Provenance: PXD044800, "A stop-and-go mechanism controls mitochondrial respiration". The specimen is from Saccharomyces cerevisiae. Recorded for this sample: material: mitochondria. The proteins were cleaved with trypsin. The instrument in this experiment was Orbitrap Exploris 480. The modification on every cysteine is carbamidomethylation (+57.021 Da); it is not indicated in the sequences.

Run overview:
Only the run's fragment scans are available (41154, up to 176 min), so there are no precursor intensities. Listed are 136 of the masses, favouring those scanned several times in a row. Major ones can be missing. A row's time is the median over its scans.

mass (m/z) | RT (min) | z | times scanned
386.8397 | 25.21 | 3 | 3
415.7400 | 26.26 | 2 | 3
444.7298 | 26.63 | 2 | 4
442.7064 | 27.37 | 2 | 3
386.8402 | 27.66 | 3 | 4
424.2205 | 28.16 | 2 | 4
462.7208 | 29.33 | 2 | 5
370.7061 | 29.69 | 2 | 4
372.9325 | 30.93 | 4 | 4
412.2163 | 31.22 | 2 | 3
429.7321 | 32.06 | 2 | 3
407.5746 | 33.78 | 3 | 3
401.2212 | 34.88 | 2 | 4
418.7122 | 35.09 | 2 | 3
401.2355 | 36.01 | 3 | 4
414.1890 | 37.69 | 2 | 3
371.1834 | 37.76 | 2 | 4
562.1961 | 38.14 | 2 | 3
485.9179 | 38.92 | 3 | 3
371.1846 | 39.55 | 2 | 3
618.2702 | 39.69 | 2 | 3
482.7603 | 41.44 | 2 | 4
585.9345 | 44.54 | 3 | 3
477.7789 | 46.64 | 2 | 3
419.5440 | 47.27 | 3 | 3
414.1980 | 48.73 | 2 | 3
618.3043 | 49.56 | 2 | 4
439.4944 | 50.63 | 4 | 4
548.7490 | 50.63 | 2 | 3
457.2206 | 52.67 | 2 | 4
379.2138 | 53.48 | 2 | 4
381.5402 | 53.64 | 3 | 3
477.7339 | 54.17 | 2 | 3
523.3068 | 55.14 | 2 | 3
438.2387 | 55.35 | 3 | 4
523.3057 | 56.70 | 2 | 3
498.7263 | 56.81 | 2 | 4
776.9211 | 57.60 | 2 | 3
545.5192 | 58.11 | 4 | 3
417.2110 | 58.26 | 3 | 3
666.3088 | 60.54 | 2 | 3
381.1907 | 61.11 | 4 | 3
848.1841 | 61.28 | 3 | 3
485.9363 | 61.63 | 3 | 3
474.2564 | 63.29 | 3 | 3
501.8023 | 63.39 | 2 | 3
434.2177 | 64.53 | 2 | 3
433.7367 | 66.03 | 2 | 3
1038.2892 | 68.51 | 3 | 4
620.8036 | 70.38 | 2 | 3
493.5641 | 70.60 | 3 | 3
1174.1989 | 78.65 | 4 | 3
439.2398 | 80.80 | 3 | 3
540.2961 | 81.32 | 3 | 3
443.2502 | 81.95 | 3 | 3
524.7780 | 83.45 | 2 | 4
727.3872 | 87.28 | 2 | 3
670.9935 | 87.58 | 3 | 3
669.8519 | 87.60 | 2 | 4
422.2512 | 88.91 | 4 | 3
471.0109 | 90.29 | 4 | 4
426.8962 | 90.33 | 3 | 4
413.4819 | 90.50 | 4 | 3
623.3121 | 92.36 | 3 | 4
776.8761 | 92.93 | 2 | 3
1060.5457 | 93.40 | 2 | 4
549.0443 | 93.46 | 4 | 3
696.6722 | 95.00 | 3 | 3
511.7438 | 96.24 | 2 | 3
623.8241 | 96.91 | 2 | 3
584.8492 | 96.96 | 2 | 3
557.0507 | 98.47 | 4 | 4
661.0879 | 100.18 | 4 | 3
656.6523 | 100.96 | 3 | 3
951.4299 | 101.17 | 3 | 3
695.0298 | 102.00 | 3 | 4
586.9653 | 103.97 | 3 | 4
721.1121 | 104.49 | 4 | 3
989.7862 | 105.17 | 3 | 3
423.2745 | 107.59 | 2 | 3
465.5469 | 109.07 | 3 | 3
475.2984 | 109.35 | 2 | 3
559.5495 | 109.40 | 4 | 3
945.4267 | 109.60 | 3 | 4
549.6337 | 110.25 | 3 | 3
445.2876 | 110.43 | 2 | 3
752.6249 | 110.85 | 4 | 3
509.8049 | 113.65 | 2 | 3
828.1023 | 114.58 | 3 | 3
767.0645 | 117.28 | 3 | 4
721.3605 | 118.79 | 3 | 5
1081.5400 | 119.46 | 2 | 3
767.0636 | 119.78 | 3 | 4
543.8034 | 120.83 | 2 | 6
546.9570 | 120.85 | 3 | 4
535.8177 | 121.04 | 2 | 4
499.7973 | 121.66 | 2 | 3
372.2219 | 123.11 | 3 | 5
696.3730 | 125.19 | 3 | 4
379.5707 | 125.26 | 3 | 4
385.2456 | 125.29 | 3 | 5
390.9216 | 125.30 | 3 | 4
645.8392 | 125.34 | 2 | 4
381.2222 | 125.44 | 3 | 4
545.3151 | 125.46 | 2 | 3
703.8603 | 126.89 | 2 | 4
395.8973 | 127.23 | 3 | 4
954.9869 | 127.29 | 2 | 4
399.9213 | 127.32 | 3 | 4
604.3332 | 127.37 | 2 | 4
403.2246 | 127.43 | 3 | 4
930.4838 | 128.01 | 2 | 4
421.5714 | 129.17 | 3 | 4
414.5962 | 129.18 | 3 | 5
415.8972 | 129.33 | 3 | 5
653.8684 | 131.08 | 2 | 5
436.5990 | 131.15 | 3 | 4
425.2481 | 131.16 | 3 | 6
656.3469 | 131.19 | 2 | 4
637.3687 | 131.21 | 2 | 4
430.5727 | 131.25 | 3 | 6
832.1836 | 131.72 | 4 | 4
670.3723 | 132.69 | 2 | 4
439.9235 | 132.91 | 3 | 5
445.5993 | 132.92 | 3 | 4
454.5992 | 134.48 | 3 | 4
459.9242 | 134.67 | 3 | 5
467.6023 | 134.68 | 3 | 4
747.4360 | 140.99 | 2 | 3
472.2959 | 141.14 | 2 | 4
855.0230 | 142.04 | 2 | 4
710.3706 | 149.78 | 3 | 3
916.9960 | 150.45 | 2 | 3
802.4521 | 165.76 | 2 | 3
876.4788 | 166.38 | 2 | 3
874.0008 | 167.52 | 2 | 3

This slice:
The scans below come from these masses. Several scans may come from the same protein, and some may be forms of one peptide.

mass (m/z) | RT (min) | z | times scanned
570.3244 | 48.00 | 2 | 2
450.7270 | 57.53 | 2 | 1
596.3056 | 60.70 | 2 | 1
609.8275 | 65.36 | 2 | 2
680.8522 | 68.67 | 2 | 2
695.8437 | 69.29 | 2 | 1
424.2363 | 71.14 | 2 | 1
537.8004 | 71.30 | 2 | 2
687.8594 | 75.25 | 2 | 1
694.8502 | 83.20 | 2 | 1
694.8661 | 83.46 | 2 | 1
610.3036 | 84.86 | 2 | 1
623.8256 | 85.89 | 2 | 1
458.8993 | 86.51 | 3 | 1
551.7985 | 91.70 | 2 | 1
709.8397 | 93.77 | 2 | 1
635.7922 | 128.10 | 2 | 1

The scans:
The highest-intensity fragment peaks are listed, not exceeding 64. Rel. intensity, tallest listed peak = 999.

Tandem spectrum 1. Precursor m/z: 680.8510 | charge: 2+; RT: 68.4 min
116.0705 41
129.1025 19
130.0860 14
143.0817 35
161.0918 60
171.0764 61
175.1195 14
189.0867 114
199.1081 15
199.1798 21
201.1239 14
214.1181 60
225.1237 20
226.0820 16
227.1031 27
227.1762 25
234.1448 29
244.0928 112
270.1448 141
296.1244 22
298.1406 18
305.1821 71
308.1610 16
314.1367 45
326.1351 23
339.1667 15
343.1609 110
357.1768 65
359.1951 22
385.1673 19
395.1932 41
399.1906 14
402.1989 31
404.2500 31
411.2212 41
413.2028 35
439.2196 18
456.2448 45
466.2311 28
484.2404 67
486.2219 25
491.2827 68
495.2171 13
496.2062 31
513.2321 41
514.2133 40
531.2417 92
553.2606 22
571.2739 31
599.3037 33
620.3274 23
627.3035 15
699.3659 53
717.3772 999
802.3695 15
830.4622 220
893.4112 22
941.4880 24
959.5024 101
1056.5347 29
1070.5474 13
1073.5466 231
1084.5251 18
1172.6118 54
Rank 1: STVNEIPESVASK
Certainty: 99%
From: Large ribosomal subunit protein mL44 (MRPL3, P36516)
Matched peaks:
- 129.1025: y1-H2O+
- 130.0860: y1-NH3+
- 161.0918: a2+
- 171.0764: b2-H2O+
- 189.0867: b2+
- 199.1081: internal PE-CO
- 201.1239: internal TV
- 214.1181: internal VN
- 226.0820: internal NE-H2O
- 227.1031: internal PE
- 234.1448: y2+
- 244.0928: internal NE
- 270.1448: b3-H2O+
- 296.1244: internal PES-H2O
- 305.1821: y3+
- 314.1367: internal PES
- 339.1667: internal NEI-H2O
- 343.1609: internal VNE
- 357.1768: internal NEI
- 359.1951: y7++
- 402.1989: b4+
- 404.2500: y4+
- 413.2028: internal PESV
- 456.2448: internal VNEI
- 484.2404: internal PESVA
- 491.2827: y5+
- 513.2321: b5-H2O+
- 514.2133: b5-NH3+
- 531.2417: b5+
- 571.2739: internal PESVAS
- 620.3274: y6+
- 627.3035: b6-NH3+
- 699.3659: y7-H2O+
- 717.3772: y7+
- 830.4622: y8+
- 941.4880: y9-H2O+
- 959.5024: y9+
- 1073.5466: y10+
- 1172.6118: y11+

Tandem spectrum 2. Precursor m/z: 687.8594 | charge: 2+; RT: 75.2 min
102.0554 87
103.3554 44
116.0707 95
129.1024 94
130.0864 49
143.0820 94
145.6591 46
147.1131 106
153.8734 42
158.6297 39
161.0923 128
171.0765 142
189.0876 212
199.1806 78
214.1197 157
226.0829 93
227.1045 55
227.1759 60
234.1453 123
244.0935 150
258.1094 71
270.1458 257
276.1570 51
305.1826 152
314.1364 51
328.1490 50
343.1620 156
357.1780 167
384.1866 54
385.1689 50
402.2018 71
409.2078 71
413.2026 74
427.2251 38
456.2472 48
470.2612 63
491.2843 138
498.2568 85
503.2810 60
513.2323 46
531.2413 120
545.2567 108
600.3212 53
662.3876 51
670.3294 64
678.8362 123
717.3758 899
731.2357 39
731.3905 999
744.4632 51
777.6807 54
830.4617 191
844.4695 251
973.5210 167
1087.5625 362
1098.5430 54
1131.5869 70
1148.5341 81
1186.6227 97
Compared with scan 1, this peptide measures about 14.02 Da heavier. Recurring here: that scan's b2+, b4+, b5+, y2+, y3+ and y5+. Shifted by that mass: scan 1's y7+ to 731.3905, y8+ to 844.4695, y9+ to 973.5210, y10+ to 1087.5625, y11+ to 1186.6227.
Rank 1: STVNEIPE[Methyl]SVASK
Certainty: 70%
Competing matches: STVNE[Methyl]IPESVASK (15%)
From: Large ribosomal subunit protein mL44 (MRPL3, P36516)
Matched peaks, assuming the first:
- 102.0554: immonium E
- 129.1024: y1-H2O+
- 130.0864: y1-NH3+
- 147.1131: y1+
- 161.0923: a2+
- 171.0765: b2-H2O+
- 189.0876: b2+
- 214.1197: internal VN
- 226.0829: internal NE-H2O
- 234.1453: y2+
- 244.0935: internal NE
- 270.1458: b3-H2O+
- 305.1826: y3+
- 328.1490: internal PE[Methyl]S
- 343.1620: internal VNE
- 357.1780: internal NEI
- 384.1866: b4-H2O+
- 385.1689: b4-NH3+
- 402.2018: b4+
- 456.2472: internal VNEI
- 491.2843: y5+
- 498.2568: internal PE[Methyl]SVA
- 513.2323: b5-H2O+
- 531.2413: b5+
- 731.3905: y7+
- 844.4695: y8+
- 973.5210: y9+
- 1087.5625: y10+
- 1186.6227: y11+

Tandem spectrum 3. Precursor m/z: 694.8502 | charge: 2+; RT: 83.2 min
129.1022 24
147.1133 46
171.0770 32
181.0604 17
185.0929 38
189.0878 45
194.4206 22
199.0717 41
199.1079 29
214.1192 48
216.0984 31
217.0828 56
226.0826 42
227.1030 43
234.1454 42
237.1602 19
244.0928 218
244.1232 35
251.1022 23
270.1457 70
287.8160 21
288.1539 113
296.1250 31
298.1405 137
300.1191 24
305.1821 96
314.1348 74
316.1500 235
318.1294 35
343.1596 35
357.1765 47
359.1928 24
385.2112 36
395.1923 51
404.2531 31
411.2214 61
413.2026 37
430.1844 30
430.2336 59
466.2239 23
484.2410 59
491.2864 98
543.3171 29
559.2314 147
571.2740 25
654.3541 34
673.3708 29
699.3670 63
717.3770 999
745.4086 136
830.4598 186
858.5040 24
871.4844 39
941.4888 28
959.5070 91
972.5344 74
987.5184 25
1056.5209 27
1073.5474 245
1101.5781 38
Against scan 1, this peptide measures about 28.00 Da heavier. Shared peaks include that scan's y3+, y4+, y5+, y7+, y7++, y8+, y9+ and y10+. Moved by the same mass: scan 1's b2+ to 217.0828, b5+ to 559.2314.
Rank 1: [Formyl]-STVNEIPESVASK
Certainty: 85%
From: Large ribosomal subunit protein mL44 (MRPL3, P36516)
Matched peaks:
- 129.1022: y1-H2O+
- 147.1133: y1+
- 189.0878: a2+
- 199.0717: b2-H2O+
- 199.1079: internal PE-CO
- 214.1192: internal VN
- 216.0984: internal NE-CO
- 217.0828: b2+
- 226.0826: internal NE-H2O
- 227.1030: internal PE
- 234.1454: y2+
- 244.0928: internal NE
- 288.1539: a3+
- 296.1250: internal PES-H2O
- 298.1405: b3-H2O+
- 305.1821: y3+
- 314.1348: internal PES
- 316.1500: b3+
- 343.1596: internal VNE
- 357.1765: internal NEI
- 359.1928: y7++
- 404.2531: y4+
- 413.2026: internal PESV
- 484.2410: internal PESVA
- 491.2864: y5+
- 559.2314: b5+
- 571.2740: internal PESVAS
- 699.3670: y7-H2O+
- 717.3770: y7+
- 830.4598: y8+
- 941.4888: y9-H2O+
- 959.5070: y9+
- 1056.5209: y10-NH3+
- 1073.5474: y10+

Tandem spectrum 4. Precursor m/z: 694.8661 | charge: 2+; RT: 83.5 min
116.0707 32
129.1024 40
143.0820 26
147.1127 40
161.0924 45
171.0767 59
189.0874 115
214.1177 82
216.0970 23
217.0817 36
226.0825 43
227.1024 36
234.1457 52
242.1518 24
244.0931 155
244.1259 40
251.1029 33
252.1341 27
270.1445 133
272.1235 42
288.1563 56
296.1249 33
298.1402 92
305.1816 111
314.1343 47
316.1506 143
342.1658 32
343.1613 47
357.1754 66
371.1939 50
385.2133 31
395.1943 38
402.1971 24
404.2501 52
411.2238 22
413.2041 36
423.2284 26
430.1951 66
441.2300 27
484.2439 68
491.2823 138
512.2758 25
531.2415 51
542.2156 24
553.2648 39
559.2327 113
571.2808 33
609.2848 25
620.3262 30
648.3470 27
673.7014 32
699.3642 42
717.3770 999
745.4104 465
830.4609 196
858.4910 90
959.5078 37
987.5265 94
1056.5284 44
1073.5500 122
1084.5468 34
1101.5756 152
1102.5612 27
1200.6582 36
Rank 1: unknown

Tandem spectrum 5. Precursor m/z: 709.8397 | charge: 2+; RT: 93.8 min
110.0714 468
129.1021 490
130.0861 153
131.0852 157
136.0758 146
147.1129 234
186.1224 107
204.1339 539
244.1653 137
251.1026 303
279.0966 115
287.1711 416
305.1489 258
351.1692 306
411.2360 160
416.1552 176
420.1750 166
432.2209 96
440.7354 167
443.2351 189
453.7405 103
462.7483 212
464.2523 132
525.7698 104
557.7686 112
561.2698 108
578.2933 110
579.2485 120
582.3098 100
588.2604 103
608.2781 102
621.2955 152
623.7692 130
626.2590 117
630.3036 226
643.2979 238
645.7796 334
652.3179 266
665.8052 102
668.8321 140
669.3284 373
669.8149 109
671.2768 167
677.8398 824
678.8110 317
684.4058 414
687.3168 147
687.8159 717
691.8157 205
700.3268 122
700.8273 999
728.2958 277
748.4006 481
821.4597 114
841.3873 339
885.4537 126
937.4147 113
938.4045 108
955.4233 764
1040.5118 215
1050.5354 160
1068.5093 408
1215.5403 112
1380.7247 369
Rank 1: [Formyl]-YLDNHGLNIM[Oxidation]GK
Certainty: 85%
From: Large ribosomal subunit protein mL44 (MRPL3, P36516)
Matched peaks:
- 110.0714: immonium H
- 129.1021: y1-H2O+
- 130.0861: y1-NH3+
- 136.0758: immonium Y
- 147.1129: y1+
- 186.1224: y2-H2O+
- 204.1339: y2+
- 287.1711: y3-CH4SO+
- 305.1489: b2+
- 351.1692: y3+
- 411.2360: y8-CH4SO++
- 420.1750: b3+
- 443.2351: y8++
- 464.2523: y4+
- 525.7698: y10-CH4SO++
- 557.7686: y10++
- 561.2698: y5-NH3+
- 578.2933: y5+
- 608.2781: b10++
- 671.2768: b5+
- 677.8398: prec-CH4SO++
- 684.4058: y7-CH4SO+
- 700.8273: prec-H2O++
- 728.2958: b6+
- 748.4006: y7+
- 821.4597: y8-CH4SO+
- 841.3873: b7+
- 885.4537: y8+
- 937.4147: b8-H2O+
- 938.4045: b8-NH3+
- 955.4233: b8+
- 1040.5118: a9+
- 1050.5354: y10-CH4SO+
- 1068.5093: b9+
- 1215.5403: b10+

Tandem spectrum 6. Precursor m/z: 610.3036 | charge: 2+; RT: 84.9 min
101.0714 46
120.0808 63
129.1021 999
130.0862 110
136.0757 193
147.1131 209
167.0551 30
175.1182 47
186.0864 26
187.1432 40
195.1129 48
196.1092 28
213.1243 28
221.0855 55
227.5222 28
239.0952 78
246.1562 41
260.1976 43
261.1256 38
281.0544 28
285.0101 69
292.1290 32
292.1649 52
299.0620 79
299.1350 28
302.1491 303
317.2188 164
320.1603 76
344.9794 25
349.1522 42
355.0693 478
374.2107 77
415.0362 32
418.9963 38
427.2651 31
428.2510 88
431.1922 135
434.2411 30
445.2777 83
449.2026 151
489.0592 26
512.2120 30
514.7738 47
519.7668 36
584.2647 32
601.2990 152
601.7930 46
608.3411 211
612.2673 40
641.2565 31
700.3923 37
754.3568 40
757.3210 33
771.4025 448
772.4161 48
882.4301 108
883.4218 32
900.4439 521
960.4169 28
Rank 1: [Formyl]-YKEYYQGLK
Certainty: 90%
From: Large ribosomal subunit protein mL44 (MRPL3, P36516)
Matched peaks:
- 101.0714: immonium Q
- 129.1021: y1-H2O+
- 130.0862: y1-NH3+
- 136.0757: immonium Y
- 147.1131: y1+
- 186.0864: internal QG
- 260.1976: y2+
- 292.1290: internal YQ
- 292.1649: a2+
- 302.1491: b2-H2O+
- 317.2188: y3+
- 320.1603: b2+
- 349.1522: internal YQG
- 427.2651: y4-H2O+
- 428.2510: y4-NH3+
- 431.1922: b3-H2O+
- 445.2777: y4+
- 449.2026: b3+
- 512.2120: internal YYQG
- 514.7738: y8++
- 601.2990: prec-H2O++
- 601.7930: prec-NH3++
- 608.3411: y5+
- 612.2673: b4+
- 757.3210: b5-H2O+
- 771.4025: y6+
- 882.4301: y7-H2O+
- 883.4218: y7-NH3+
- 900.4439: y7+
- 960.4169: b7+

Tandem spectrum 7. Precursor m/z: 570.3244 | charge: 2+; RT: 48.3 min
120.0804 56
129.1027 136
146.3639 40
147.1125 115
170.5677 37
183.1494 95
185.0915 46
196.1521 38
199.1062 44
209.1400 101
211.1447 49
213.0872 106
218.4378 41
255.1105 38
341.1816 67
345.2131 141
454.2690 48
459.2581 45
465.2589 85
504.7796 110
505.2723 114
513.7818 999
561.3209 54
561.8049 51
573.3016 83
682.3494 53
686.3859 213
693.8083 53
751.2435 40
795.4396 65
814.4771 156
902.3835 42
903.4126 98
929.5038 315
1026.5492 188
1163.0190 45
Rank 1: LPDKINNPTK
Certainty: 99%
From: Large ribosomal subunit protein mL44 (MRPL3, P36516)
Matched peaks:
- 129.1027: y1-H2O+
- 147.1125: y1+
- 183.1494: a2+
- 185.0915: internal PD-CO
- 199.1062: internal PT
- 211.1447: b2+
- 213.0872: internal PD
- 341.1816: internal PDK
- 345.2131: y3+
- 454.2690: b4+
- 459.2581: y4+
- 465.2589: y8++
- 504.7796: y9-H2O++
- 505.2723: y9-NH3++
- 513.7818: y9++
- 561.3209: prec-H2O++
- 561.8049: prec-NH3++
- 573.3016: y5+
- 682.3494: internal PDKINN
- 686.3859: y6+
- 795.4396: b7+
- 814.4771: y7+
- 929.5038: y8+
- 1026.5492: y9+

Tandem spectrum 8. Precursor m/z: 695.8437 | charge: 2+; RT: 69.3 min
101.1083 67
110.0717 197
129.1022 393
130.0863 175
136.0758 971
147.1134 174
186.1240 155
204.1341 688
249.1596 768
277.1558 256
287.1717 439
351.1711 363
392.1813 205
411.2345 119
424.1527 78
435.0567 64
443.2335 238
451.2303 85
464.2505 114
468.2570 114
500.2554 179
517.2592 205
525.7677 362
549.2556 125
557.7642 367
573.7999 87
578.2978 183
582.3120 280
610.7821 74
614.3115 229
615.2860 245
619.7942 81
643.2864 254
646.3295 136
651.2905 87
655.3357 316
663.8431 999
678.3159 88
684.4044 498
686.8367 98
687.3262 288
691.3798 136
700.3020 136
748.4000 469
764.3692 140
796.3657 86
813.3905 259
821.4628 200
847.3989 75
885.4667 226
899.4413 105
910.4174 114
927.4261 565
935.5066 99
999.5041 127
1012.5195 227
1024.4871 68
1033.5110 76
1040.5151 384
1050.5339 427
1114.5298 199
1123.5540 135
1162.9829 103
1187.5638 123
Relative to scan 5, the neutral mass is about 27.99 Da lighter. Shared peaks include that scan's y2+, y3+, y4+, y5+, y7+, y8+, y8++ and y10++. Moved by the same mass: that scan's b2+ to 277.1558, b3+ to 392.1813, b5+ to 643.2864, b6+ to 700.3020, b7+ to 813.3905.
Rank 1: YLDNHGLNIM[Oxidation]GK
Certainty: 99%
From: Large ribosomal subunit protein mL44 (MRPL3, P36516)
Matched peaks:
- 101.1083: immonium K
- 110.0717: immonium H
- 129.1022: y1-H2O+
- 130.0863: y1-NH3+
- 136.0758: immonium Y
- 147.1134: y1+
- 186.1240: y2-H2O+
- 204.1341: y2+
- 249.1596: a2+
- 277.1558: b2+
- 287.1717: y3-CH4SO+
- 351.1711: y3+
- 392.1813: b3+
- 411.2345: y8-CH4SO++
- 443.2335: y8++
- 464.2505: y4+
- 468.2570: y9-CH4SO++
- 500.2554: y9++
- 525.7677: y10-CH4SO++
- 549.2556: y10-NH3++
- 557.7642: y10++
- 578.2978: y5+
- 582.3120: y11-CH4SO++
- 614.3115: y11++
- 615.2860: a5+
- 643.2864: b5+
- 663.8431: prec-CH4SO++
- 684.4044: y7-CH4SO+
- 686.8367: prec-H2O++
- 687.3262: prec-NH3++
- 691.3798: y6+
- 700.3020: b6+
- 748.4000: y7+
- 796.3657: b7-NH3+
- 813.3905: b7+
- 821.4628: y8-CH4SO+
- 885.4667: y8+
- 899.4413: a8+
- 910.4174: b8-NH3+
- 927.4261: b8+
- 935.5066: y9-CH4SO+
- 999.5041: y9+
- 1012.5195: a9+
- 1040.5151: b9+
- 1050.5339: y10-CH4SO+
- 1114.5298: y10+
- 1123.5540: b10-CH4SO+
- 1187.5638: b10+

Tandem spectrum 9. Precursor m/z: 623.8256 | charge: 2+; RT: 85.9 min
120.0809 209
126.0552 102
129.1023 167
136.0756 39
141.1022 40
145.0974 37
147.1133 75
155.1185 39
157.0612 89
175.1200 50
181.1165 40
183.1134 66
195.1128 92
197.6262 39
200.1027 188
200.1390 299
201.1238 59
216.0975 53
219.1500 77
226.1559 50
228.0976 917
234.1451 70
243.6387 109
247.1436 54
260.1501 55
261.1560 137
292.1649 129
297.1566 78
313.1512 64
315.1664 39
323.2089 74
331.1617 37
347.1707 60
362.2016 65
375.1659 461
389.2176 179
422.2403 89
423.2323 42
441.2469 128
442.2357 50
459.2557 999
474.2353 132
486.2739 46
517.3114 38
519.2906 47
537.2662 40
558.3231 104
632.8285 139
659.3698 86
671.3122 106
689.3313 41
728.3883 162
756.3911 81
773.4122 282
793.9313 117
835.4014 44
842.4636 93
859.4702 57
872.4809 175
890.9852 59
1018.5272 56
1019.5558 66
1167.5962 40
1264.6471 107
Rank 1: [Formyl]-GAAFVNTVPTNK
Certainty: 90%
From: Large ribosomal subunit protein mL44 (MRPL3, P36516)
Matched peaks:
- 120.0809: immonium F
- 129.1023: y1-H2O+
- 147.1133: y1+
- 157.0612: b2+
- 183.1134: internal TV-H2O
- 200.1027: a3+
- 201.1238: internal TV
- 216.0975: internal NT
- 219.1500: internal FV-CO
- 228.0976: b3+
- 247.1436: internal FV
- 261.1560: y2+
- 297.1566: internal VNT-H2O
- 313.1512: internal PTN
- 315.1664: internal VNT
- 347.1707: a4+
- 362.2016: y3+
- 375.1659: b4+
- 389.2176: internal AAFV
- 441.2469: y4-H2O+
- 442.2357: y4-NH3+
- 459.2557: y4+
- 474.2353: b5+
- 558.3231: y5+
- 659.3698: y6+
- 671.3122: b7-H2O+
- 689.3313: b7+
- 756.3911: y7-NH3+
- 773.4122: y7+
- 872.4809: y8+
- 1019.5558: y9+

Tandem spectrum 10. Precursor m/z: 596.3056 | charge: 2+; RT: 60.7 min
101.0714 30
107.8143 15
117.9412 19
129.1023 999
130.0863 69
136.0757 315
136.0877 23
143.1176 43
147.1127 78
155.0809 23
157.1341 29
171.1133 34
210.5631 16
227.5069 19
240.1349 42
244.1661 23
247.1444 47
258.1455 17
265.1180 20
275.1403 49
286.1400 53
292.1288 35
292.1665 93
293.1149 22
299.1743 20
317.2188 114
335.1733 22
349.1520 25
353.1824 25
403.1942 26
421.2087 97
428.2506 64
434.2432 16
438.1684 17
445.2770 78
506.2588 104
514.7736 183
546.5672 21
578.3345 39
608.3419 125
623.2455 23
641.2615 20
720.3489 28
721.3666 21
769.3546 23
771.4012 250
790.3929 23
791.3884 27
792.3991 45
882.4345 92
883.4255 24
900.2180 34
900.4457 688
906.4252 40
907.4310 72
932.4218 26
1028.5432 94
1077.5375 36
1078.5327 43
Relative to scan 6, this peptide measures about 28.00 Da lighter. The peaks in common include that scan's y1+, y3+, y4+, y5+, y6+, y7+ and y8++. Shifted by that mass: that scan's b2+ to 292.1665, b3+ to 421.2087, b7+ to 932.4218.
Rank 1: YKEYYQGLK
Certainty: 99%
From: Large ribosomal subunit protein mL44 (MRPL3, P36516)
Matched peaks:
- 101.0714: immonium Q
- 129.1023: y1-H2O+
- 130.0863: y1-NH3+
- 136.0757: immonium Y
- 143.1176: internal GL-CO
- 147.1127: y1+
- 171.1133: internal GL
- 240.1349: internal KE-H2O
- 258.1455: internal KE
- 265.1180: internal EY-CO
- 275.1403: b2-NH3+
- 292.1288: internal YQ
- 292.1665: b2+
- 293.1149: internal EY
- 299.1743: internal QGL
- 317.2188: y3+
- 349.1520: internal YQG
- 403.1942: b3-H2O+
- 421.2087: b3+
- 428.2506: y4-NH3+
- 445.2770: y4+
- 506.2588: y8-NH3++
- 514.7736: y8++
- 608.3419: y5+
- 771.4012: y6+
- 882.4345: y7-H2O+
- 883.4255: y7-NH3+
- 900.4457: y7+
- 932.4218: b7+
- 1028.5432: y8+

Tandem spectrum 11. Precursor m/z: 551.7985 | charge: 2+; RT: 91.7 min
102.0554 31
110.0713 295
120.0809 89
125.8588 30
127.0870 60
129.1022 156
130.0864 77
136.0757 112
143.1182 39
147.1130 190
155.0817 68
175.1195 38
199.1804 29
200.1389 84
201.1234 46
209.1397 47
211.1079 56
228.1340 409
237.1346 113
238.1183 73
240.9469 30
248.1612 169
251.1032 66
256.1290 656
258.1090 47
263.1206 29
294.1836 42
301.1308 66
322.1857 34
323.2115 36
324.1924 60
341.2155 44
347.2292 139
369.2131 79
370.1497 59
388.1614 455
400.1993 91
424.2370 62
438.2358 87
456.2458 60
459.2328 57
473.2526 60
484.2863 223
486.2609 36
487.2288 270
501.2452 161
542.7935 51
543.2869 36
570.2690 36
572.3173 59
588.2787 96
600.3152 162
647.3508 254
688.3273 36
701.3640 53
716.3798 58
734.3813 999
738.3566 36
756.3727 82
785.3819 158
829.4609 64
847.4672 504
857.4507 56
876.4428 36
Rank 1: [Formyl]-NLLSYHVTK
Certainty: 85%
From: Large ribosomal subunit protein mL44 (MRPL3, P36516)
Matched peaks:
- 110.0713: immonium H
- 129.1022: y1-H2O+
- 130.0864: y1-NH3+
- 136.0757: immonium Y
- 147.1130: y1+
- 201.1234: internal LS
- 209.1397: internal HV-CO
- 228.1340: a2+
- 237.1346: internal HV
- 238.1183: b2-H2O+
- 248.1612: y2+
- 251.1032: internal SY
- 256.1290: b2+
- 301.1308: internal YH
- 341.2155: a3+
- 347.2292: y3+
- 369.2131: b3+
- 370.1497: internal SYH-H2O
- 388.1614: internal SYH
- 400.1993: internal YHV
- 424.2370: y7++
- 438.2358: b4-H2O+
- 456.2458: b4+
- 484.2863: y4+
- 487.2288: internal SYHV
- 501.2452: internal LSYH
- 542.7935: prec-H2O++
- 543.2869: prec-NH3++
- 647.3508: y5+
- 734.3813: y6+
- 738.3566: b6-H2O+
- 756.3727: b6+
- 829.4609: y7-H2O+
- 847.4672: y7+

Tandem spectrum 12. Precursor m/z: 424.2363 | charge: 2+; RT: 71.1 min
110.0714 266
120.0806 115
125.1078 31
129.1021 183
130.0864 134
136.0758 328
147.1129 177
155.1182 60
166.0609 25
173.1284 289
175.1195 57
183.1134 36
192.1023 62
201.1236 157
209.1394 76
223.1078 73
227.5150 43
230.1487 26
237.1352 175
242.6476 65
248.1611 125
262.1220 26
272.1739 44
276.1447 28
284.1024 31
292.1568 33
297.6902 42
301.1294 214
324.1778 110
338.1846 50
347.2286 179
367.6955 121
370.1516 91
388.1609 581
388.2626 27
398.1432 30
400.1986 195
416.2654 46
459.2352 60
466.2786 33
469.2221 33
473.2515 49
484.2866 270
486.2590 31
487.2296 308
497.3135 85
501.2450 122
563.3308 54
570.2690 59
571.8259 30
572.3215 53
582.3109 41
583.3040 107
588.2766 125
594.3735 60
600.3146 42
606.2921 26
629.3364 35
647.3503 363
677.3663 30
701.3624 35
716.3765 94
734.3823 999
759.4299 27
Relative to scan 11, this peptide measures about 255.12 Da lighter. The peaks in common include scan 11's y1+, y2+, y3+, y4+, y5+ and y6+. Moved by the same mass: scan 11's b4+ to 201.1236 (b2+ here), b6+ to 501.2450 (b4+ here).
Rank 1: LSYHVTK
Certainty: 99%
From: Large ribosomal subunit protein mL44 (MRPL3, P36516)
Matched peaks:
- 110.0714: immonium H
- 129.1021: y1-H2O+
- 130.0864: y1-NH3+
- 136.0758: immonium Y
- 147.1129: y1+
- 173.1284: a2+
- 183.1134: b2-H2O+
- 201.1236: b2+
- 209.1394: internal HV-CO
- 230.1487: y2-H2O+
- 237.1352: internal HV
- 242.6476: y4++
- 248.1611: y2+
- 301.1294: internal YH
- 324.1778: y5++
- 338.1846: internal HVT
- 347.2286: y3+
- 367.6955: y6++
- 370.1516: internal SYH-H2O
- 388.1609: internal SYH
- 400.1986: internal YHV
- 466.2786: y4-H2O+
- 473.2515: a4+
- 484.2866: y4+
- 487.2296: internal SYHV
- 501.2450: b4+
- 572.3215: a5+
- 600.3146: b5+
- 629.3364: y5-H2O+
- 647.3503: y5+
- 701.3624: b6+
- 716.3765: y6-H2O+
- 734.3823: y6+

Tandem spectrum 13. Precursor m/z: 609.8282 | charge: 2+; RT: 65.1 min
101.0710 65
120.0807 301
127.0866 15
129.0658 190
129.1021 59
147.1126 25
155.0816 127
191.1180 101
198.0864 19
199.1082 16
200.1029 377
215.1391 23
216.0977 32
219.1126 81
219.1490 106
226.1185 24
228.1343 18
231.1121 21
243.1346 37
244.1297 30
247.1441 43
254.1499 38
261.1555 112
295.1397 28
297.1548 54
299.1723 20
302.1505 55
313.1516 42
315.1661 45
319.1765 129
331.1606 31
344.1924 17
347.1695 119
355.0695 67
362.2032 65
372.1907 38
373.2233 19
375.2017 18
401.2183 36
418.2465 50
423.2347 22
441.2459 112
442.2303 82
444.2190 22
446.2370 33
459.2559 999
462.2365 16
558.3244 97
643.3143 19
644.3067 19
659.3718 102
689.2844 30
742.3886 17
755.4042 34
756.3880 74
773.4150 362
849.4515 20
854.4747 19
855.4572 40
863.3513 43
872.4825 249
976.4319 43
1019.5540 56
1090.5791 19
Relative to scan 9, the neutral mass is about 27.99 Da lighter. The peaks in common include that scan's y2+, y3+, y4+, y5+, y6+, y7+, y8+ and y9+. Moved by the same mass: scan 9's b2+ to 129.0658, b3+ to 200.1029, b4+ to 347.1695, b5+ to 446.2370.
Rank 1: GAAFVNTVPTNK
Certainty: 99%
From: Large ribosomal subunit protein mL44 (MRPL3, P36516)
Matched peaks:
- 101.0710: a2+
- 120.0807: immonium F
- 129.0658: b2+
- 129.1021: y1-H2O+
- 147.1126: y1+
- 191.1180: internal AF-CO
- 198.0864: internal NT-H2O
- 199.1082: internal PT
- 200.1029: b3+
- 216.0977: internal NT
- 219.1126: internal AF
- 219.1490: internal FV-CO
- 244.1297: y2-NH3+
- 247.1441: internal FV
- 261.1555: y2+
- 295.1397: internal PTN-H2O
- 297.1548: internal VNT-H2O
- 313.1516: internal PTN
- 315.1661: internal VNT
- 319.1765: a4+
- 344.1924: y3-H2O+
- 347.1695: b4+
- 362.2032: y3+
- 418.2465: a5+
- 441.2459: y4-H2O+
- 442.2303: y4-NH3+
- 446.2370: b5+
- 459.2559: y4+
- 462.2365: internal FVNT
- 558.3244: y5+
- 643.3143: b7-H2O+
- 644.3067: b7-NH3+
- 659.3718: y6+
- 742.3886: b8-H2O+
- 755.4042: y7-H2O+
- 756.3880: y7-NH3+
- 773.4150: y7+
- 854.4747: y8-H2O+
- 855.4572: y8-NH3+
- 872.4825: y8+
- 1019.5540: y9+
- 1090.5791: y10+

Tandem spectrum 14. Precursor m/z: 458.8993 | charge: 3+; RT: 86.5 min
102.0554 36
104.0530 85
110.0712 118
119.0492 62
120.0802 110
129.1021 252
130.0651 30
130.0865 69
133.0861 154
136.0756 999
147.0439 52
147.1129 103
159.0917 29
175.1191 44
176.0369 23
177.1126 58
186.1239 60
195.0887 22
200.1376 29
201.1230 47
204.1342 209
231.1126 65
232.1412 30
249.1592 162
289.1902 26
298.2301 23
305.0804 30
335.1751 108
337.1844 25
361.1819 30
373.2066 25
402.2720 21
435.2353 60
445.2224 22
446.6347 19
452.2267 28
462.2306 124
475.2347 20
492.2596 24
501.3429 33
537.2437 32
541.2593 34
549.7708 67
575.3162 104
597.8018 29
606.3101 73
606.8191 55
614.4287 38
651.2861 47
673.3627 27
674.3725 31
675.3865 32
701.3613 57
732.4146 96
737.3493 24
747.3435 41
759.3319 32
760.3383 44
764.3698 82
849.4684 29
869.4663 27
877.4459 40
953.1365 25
Relative to scan 8, this peptide measures about 16.00 Da lighter. Recurring here: that scan's y1+ and y2+. Moved by the same mass, divided by the ion's charge: that scan's y3+ to 335.1751, y6+ to 675.3865, y7+ to 732.4146, y8+ to 869.4663, y8++ to 435.2353.
Rank 1: YLDNHGLNIMGK
Certainty: 99%
From: Large ribosomal subunit protein mL44 (MRPL3, P36516)
Matched peaks:
- 104.0530: immonium M
- 110.0712: immonium H
- 129.1021: y1-H2O+
- 130.0865: y1-NH3+
- 136.0756: immonium Y
- 147.1129: y1+
- 186.1239: y2-H2O+
- 195.0887: internal HG
- 204.1342: y2+
- 249.1592: a2+
- 335.1751: y3+
- 435.2353: y8++
- 492.2596: y9++
- 541.2593: y10-NH3++
- 549.7708: y10++
- 597.8018: y11-NH3++
- 606.3101: y11++
- 675.3865: y6+
- 732.4146: y7+
- 869.4663: y8+

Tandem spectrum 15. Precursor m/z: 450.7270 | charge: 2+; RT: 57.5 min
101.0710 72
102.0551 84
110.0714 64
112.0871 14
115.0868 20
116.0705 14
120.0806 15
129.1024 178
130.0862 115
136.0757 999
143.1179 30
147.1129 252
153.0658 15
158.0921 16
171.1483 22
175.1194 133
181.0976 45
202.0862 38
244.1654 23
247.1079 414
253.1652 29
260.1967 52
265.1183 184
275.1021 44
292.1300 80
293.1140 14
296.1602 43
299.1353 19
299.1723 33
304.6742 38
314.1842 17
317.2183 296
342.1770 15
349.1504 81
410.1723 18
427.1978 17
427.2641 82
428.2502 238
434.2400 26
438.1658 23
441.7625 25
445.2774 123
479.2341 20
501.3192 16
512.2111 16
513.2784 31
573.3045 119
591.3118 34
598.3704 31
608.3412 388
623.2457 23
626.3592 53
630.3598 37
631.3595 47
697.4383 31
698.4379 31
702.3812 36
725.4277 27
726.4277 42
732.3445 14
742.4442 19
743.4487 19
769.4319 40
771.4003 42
Relative to scan 10, the neutral mass is about 291.16 Da lighter. Shared peaks include that scan's y1+, y3+, y4+, y5+ and y6+.
Rank 1: EYYQGLK
Certainty: 99%
From: Large ribosomal subunit protein mL44 (MRPL3, P36516)
Matched peaks:
- 101.0710: immonium Q
- 102.0551: a1+
- 129.1024: y1-H2O+
- 130.0862: y1-NH3+
- 136.0757: immonium Y
- 147.1129: y1+
- 260.1967: y2+
- 265.1183: a2+
- 275.1021: b2-H2O+
- 292.1300: internal YQ
- 293.1140: b2+
- 296.1602: y5-NH3++
- 299.1723: internal QGL
- 304.6742: y5++
- 317.2183: y3+
- 349.1504: internal YQG
- 427.2641: y4-H2O+
- 428.2502: y4-NH3+
- 438.1658: b3-H2O+
- 445.2774: y4+
- 512.2111: internal YYQG
- 591.3118: y5-NH3+
- 608.3412: y5+
- 623.2457: b5-H2O+
- 771.4003: y6+

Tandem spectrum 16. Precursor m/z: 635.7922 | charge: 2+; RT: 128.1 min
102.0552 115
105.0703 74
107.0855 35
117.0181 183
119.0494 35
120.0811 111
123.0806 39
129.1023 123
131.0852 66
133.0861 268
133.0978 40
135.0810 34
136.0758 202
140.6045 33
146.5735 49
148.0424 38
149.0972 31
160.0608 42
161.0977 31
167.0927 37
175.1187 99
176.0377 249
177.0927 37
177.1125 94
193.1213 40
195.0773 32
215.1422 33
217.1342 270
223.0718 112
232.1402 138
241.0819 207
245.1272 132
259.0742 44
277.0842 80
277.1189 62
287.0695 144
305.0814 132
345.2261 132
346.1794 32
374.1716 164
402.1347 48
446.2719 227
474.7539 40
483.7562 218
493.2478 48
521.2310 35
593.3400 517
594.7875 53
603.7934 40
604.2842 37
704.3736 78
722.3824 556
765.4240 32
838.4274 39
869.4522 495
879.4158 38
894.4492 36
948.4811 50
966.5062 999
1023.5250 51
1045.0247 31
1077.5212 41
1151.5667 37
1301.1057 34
Rank 1: [Formyl]-M[Oxidation]EPFEFTLGR
Certainty: 90%
From: Large ribosomal subunit protein mL44 (MRPL3, P36516)
Matched peaks:
- 102.0552: immonium E
- 120.0811: immonium F
- 148.0424: a1+
- 175.1187: y1+
- 176.0377: b1+
- 217.1342: internal PF-CO
- 232.1402: y2+
- 241.0819: b2-CH4SO+
- 245.1272: internal PF
- 277.0842: a2+
- 277.1189: internal FE
- 287.0695: b2-H2O+
- 305.0814: b2+
- 345.2261: y3+
- 374.1716: internal EPF
- 402.1347: b3+
- 446.2719: y4+
- 474.7539: y8-H2O++
- 483.7562: y8++
- 593.3400: y5+
- 603.7934: prec-CH4SO++
- 704.3736: y6-H2O+
- 722.3824: y6+
- 869.4522: y7+
- 966.5062: y8+

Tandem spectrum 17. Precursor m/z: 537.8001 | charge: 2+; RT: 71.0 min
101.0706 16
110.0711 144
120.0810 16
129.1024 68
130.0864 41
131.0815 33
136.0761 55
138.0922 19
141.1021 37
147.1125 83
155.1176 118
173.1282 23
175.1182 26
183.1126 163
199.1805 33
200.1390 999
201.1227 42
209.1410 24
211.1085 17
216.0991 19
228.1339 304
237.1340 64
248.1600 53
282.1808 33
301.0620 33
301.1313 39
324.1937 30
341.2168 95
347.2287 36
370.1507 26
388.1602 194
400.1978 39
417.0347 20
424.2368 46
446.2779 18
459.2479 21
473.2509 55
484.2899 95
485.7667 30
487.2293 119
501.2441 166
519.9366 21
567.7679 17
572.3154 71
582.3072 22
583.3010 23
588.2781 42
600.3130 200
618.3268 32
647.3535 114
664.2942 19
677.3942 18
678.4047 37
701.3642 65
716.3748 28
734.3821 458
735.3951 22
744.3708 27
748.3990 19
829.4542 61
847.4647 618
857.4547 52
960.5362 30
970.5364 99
Relative to scan 11, this peptide measures about 28.00 Da lighter. The peaks in common include that scan's y1+, y2+, y3+, y4+, y5+, y6+, y7+ and y7++. Shifted by that mass: that scan's b2+ to 228.1339, b3+ to 341.2168.
Rank 1: NLLSYHVTK
Certainty: 99%
From: Large ribosomal subunit protein mL44 (MRPL3, P36516)
Matched peaks:
- 110.0711: immonium H
- 129.1024: y1-H2O+
- 130.0864: y1-NH3+
- 136.0761: immonium Y
- 147.1125: y1+
- 173.1282: internal LS-CO
- 183.1126: internal LS-H2O
- 200.1390: a2+
- 201.1227: internal LS
- 209.1410: internal HV-CO
- 211.1085: b2-NH3+
- 228.1339: b2+
- 237.1340: internal HV
- 248.1600: y2+
- 301.1313: internal YH
- 324.1937: b3-NH3+
- 341.2168: b3+
- 347.2287: y3+
- 370.1507: internal SYH-H2O
- 388.1602: internal SYH
- 400.1978: internal YHV
- 424.2368: y7++
- 484.2899: y4+
- 487.2293: internal SYHV
- 501.2441: internal LSYH
- 647.3535: y5+
- 716.3748: y6-H2O+
- 734.3821: y6+
- 829.4542: y7-H2O+
- 847.4647: y7+

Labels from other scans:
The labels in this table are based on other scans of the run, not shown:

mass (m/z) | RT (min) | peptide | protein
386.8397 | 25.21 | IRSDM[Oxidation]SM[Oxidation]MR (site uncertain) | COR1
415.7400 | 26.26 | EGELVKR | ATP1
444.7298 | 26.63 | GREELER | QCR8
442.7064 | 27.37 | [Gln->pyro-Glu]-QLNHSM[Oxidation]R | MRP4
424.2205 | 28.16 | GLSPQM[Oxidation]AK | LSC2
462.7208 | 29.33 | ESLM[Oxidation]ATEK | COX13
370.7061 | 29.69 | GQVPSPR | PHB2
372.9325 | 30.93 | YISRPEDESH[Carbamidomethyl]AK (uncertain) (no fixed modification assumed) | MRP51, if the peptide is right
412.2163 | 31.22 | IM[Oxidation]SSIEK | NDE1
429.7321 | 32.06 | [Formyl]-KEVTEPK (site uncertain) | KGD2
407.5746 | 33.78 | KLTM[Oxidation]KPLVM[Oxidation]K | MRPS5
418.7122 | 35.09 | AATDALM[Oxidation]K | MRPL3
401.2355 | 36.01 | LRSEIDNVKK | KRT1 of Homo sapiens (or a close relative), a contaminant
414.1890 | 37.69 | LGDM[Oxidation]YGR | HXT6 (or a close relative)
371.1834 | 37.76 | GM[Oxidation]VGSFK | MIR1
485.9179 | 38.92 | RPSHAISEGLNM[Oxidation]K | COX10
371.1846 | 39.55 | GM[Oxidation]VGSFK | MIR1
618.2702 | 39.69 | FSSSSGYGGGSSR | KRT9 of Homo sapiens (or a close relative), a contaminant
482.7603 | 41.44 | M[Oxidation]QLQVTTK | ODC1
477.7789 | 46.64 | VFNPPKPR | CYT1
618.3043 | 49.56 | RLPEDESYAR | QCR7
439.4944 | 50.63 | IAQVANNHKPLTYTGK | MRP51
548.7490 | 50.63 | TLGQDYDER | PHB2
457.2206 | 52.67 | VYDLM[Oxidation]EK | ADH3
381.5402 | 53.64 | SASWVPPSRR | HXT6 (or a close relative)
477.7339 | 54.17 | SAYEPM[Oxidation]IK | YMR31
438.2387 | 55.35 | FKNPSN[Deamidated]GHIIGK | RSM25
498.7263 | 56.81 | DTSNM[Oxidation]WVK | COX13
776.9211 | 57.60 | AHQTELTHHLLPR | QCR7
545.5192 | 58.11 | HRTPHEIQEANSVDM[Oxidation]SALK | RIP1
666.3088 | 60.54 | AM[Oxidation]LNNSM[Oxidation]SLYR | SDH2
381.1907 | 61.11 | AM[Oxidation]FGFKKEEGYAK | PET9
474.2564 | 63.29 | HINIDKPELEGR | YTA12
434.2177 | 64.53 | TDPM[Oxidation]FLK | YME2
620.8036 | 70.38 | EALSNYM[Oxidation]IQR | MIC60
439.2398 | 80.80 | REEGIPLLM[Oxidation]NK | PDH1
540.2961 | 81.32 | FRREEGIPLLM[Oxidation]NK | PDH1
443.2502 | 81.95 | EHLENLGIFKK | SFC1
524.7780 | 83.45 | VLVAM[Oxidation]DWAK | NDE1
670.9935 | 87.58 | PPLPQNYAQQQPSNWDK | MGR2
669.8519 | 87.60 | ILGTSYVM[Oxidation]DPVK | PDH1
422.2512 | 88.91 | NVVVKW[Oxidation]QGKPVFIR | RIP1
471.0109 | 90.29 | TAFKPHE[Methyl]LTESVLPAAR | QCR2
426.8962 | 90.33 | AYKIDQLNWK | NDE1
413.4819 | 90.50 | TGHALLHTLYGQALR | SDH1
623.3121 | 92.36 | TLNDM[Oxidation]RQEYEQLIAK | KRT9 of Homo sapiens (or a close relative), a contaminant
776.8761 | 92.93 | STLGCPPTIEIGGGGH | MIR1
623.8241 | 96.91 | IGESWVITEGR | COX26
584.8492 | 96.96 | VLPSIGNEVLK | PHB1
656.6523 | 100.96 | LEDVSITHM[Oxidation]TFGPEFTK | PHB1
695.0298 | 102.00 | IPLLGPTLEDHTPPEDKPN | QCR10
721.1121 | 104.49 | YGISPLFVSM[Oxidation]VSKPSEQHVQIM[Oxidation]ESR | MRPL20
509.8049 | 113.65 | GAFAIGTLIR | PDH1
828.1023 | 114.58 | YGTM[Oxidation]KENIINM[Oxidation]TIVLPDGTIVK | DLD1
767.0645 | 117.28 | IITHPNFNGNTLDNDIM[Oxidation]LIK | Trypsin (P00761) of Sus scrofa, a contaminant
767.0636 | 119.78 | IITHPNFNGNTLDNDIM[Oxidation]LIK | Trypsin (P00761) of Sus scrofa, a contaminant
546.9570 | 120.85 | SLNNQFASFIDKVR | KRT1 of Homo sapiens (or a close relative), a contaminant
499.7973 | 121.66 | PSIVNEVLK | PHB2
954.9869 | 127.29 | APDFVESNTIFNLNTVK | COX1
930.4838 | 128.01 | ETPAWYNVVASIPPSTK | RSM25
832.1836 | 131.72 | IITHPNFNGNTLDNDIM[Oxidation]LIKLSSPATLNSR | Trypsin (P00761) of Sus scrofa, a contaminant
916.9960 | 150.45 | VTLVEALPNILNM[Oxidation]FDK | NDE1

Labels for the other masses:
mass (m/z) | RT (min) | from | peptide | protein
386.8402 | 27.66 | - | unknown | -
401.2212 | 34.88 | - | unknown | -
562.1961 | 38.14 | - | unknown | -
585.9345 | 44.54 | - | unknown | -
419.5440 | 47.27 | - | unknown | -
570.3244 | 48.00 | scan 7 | LPDKINNPTK | MRPL3
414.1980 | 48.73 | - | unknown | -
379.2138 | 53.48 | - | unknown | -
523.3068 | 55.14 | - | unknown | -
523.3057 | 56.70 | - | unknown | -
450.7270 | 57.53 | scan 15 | EYYQGLK | MRPL3
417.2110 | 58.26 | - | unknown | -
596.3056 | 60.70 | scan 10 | YKEYYQGLK | MRPL3
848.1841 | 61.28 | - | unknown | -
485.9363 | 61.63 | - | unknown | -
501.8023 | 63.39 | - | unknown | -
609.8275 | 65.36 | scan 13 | GAAFVNTVPTNK | MRPL3
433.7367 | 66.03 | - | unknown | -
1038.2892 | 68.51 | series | likely a PEG-type polymer or detergent, one of a series 44.026 Da apart in neutral mass | -
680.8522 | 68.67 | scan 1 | STVNEIPESVASK | MRPL3
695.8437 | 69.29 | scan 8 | YLDNHGLNIM[Oxidation]GK | MRPL3
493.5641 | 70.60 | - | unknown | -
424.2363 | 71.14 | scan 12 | LSYHVTK | MRPL3
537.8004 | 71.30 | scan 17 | NLLSYHVTK | MRPL3
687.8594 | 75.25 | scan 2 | STVNEIPE[Methyl]SVASK (site uncertain) | MRPL3
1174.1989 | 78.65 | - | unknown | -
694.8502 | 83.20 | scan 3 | [Formyl]-STVNEIPESVASK | MRPL3
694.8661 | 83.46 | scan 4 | unknown | -
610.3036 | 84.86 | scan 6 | [Formyl]-YKEYYQGLK | MRPL3
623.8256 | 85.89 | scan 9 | [Formyl]-GAAFVNTVPTNK | MRPL3
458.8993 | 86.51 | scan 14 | YLDNHGLNIMGK | MRPL3
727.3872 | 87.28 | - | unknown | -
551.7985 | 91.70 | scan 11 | [Formyl]-NLLSYHVTK | MRPL3
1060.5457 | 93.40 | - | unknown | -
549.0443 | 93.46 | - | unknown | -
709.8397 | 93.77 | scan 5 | [Formyl]-YLDNHGLNIM[Oxidation]GK | MRPL3
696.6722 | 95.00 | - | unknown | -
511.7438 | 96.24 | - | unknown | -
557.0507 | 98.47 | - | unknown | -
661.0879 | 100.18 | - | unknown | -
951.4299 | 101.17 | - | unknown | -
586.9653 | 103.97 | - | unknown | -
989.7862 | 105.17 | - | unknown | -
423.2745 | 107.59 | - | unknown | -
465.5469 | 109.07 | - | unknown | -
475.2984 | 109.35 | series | likely a PEG-type polymer or detergent, one of a series 44.026 Da apart in neutral mass | -
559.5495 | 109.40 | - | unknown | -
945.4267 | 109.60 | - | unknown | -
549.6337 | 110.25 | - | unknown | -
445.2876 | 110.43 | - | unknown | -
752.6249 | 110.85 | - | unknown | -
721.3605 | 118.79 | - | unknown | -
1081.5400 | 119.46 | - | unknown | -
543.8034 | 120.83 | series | likely a PEG-type polymer or detergent, one of a series 44.026 Da apart in neutral mass | -
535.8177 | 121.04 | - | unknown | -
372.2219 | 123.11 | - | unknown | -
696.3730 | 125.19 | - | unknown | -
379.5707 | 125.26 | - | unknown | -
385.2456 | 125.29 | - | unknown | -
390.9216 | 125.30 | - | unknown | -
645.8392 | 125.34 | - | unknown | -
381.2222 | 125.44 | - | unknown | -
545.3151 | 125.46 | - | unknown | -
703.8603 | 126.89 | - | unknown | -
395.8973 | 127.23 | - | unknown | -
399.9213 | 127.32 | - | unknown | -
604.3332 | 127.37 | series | likely a PEG-type polymer or detergent, one of a series 44.026 Da apart in neutral mass | -
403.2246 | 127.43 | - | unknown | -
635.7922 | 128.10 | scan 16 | [Formyl]-M[Oxidation]EPFEFTLGR | MRPL3
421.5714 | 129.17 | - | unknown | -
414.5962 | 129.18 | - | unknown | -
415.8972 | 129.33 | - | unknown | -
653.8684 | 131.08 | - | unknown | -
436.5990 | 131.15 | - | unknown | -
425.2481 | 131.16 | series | likely a PEG-type polymer or detergent, one of a series 44.026 Da apart in neutral mass | -
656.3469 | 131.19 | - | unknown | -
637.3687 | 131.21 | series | likely a PEG-type polymer or detergent, one of a series 44.026 Da apart in neutral mass | -
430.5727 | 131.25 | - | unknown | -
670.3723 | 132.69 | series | likely a PEG-type polymer or detergent, one of a series 44.026 Da apart in neutral mass | -
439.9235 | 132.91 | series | likely a PEG-type polymer or detergent, one of a series 44.026 Da apart in neutral mass | -
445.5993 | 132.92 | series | likely a PEG-type polymer or detergent, one of a series 44.026 Da apart in neutral mass | -
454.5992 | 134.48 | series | likely a PEG-type polymer or detergent, one of a series 44.026 Da apart in neutral mass | -
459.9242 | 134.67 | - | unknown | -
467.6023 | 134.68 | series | likely a PEG-type polymer or detergent, one of a series 44.026 Da apart in neutral mass | -
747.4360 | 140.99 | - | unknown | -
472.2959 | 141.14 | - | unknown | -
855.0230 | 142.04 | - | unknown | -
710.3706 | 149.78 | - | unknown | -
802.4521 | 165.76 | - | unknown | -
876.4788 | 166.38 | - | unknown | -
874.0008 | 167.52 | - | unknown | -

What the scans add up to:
- Scans 1, 2, 3, 5, 6, 7, 8, 9, 10, 11, 12, 13, 14, 15, 16 and 17: 9 peptides of Large ribosomal subunit protein mL44 (MRPL3, P36516). These scans cover residues 73-94, 127-169 and 219-228 of its 390 residues.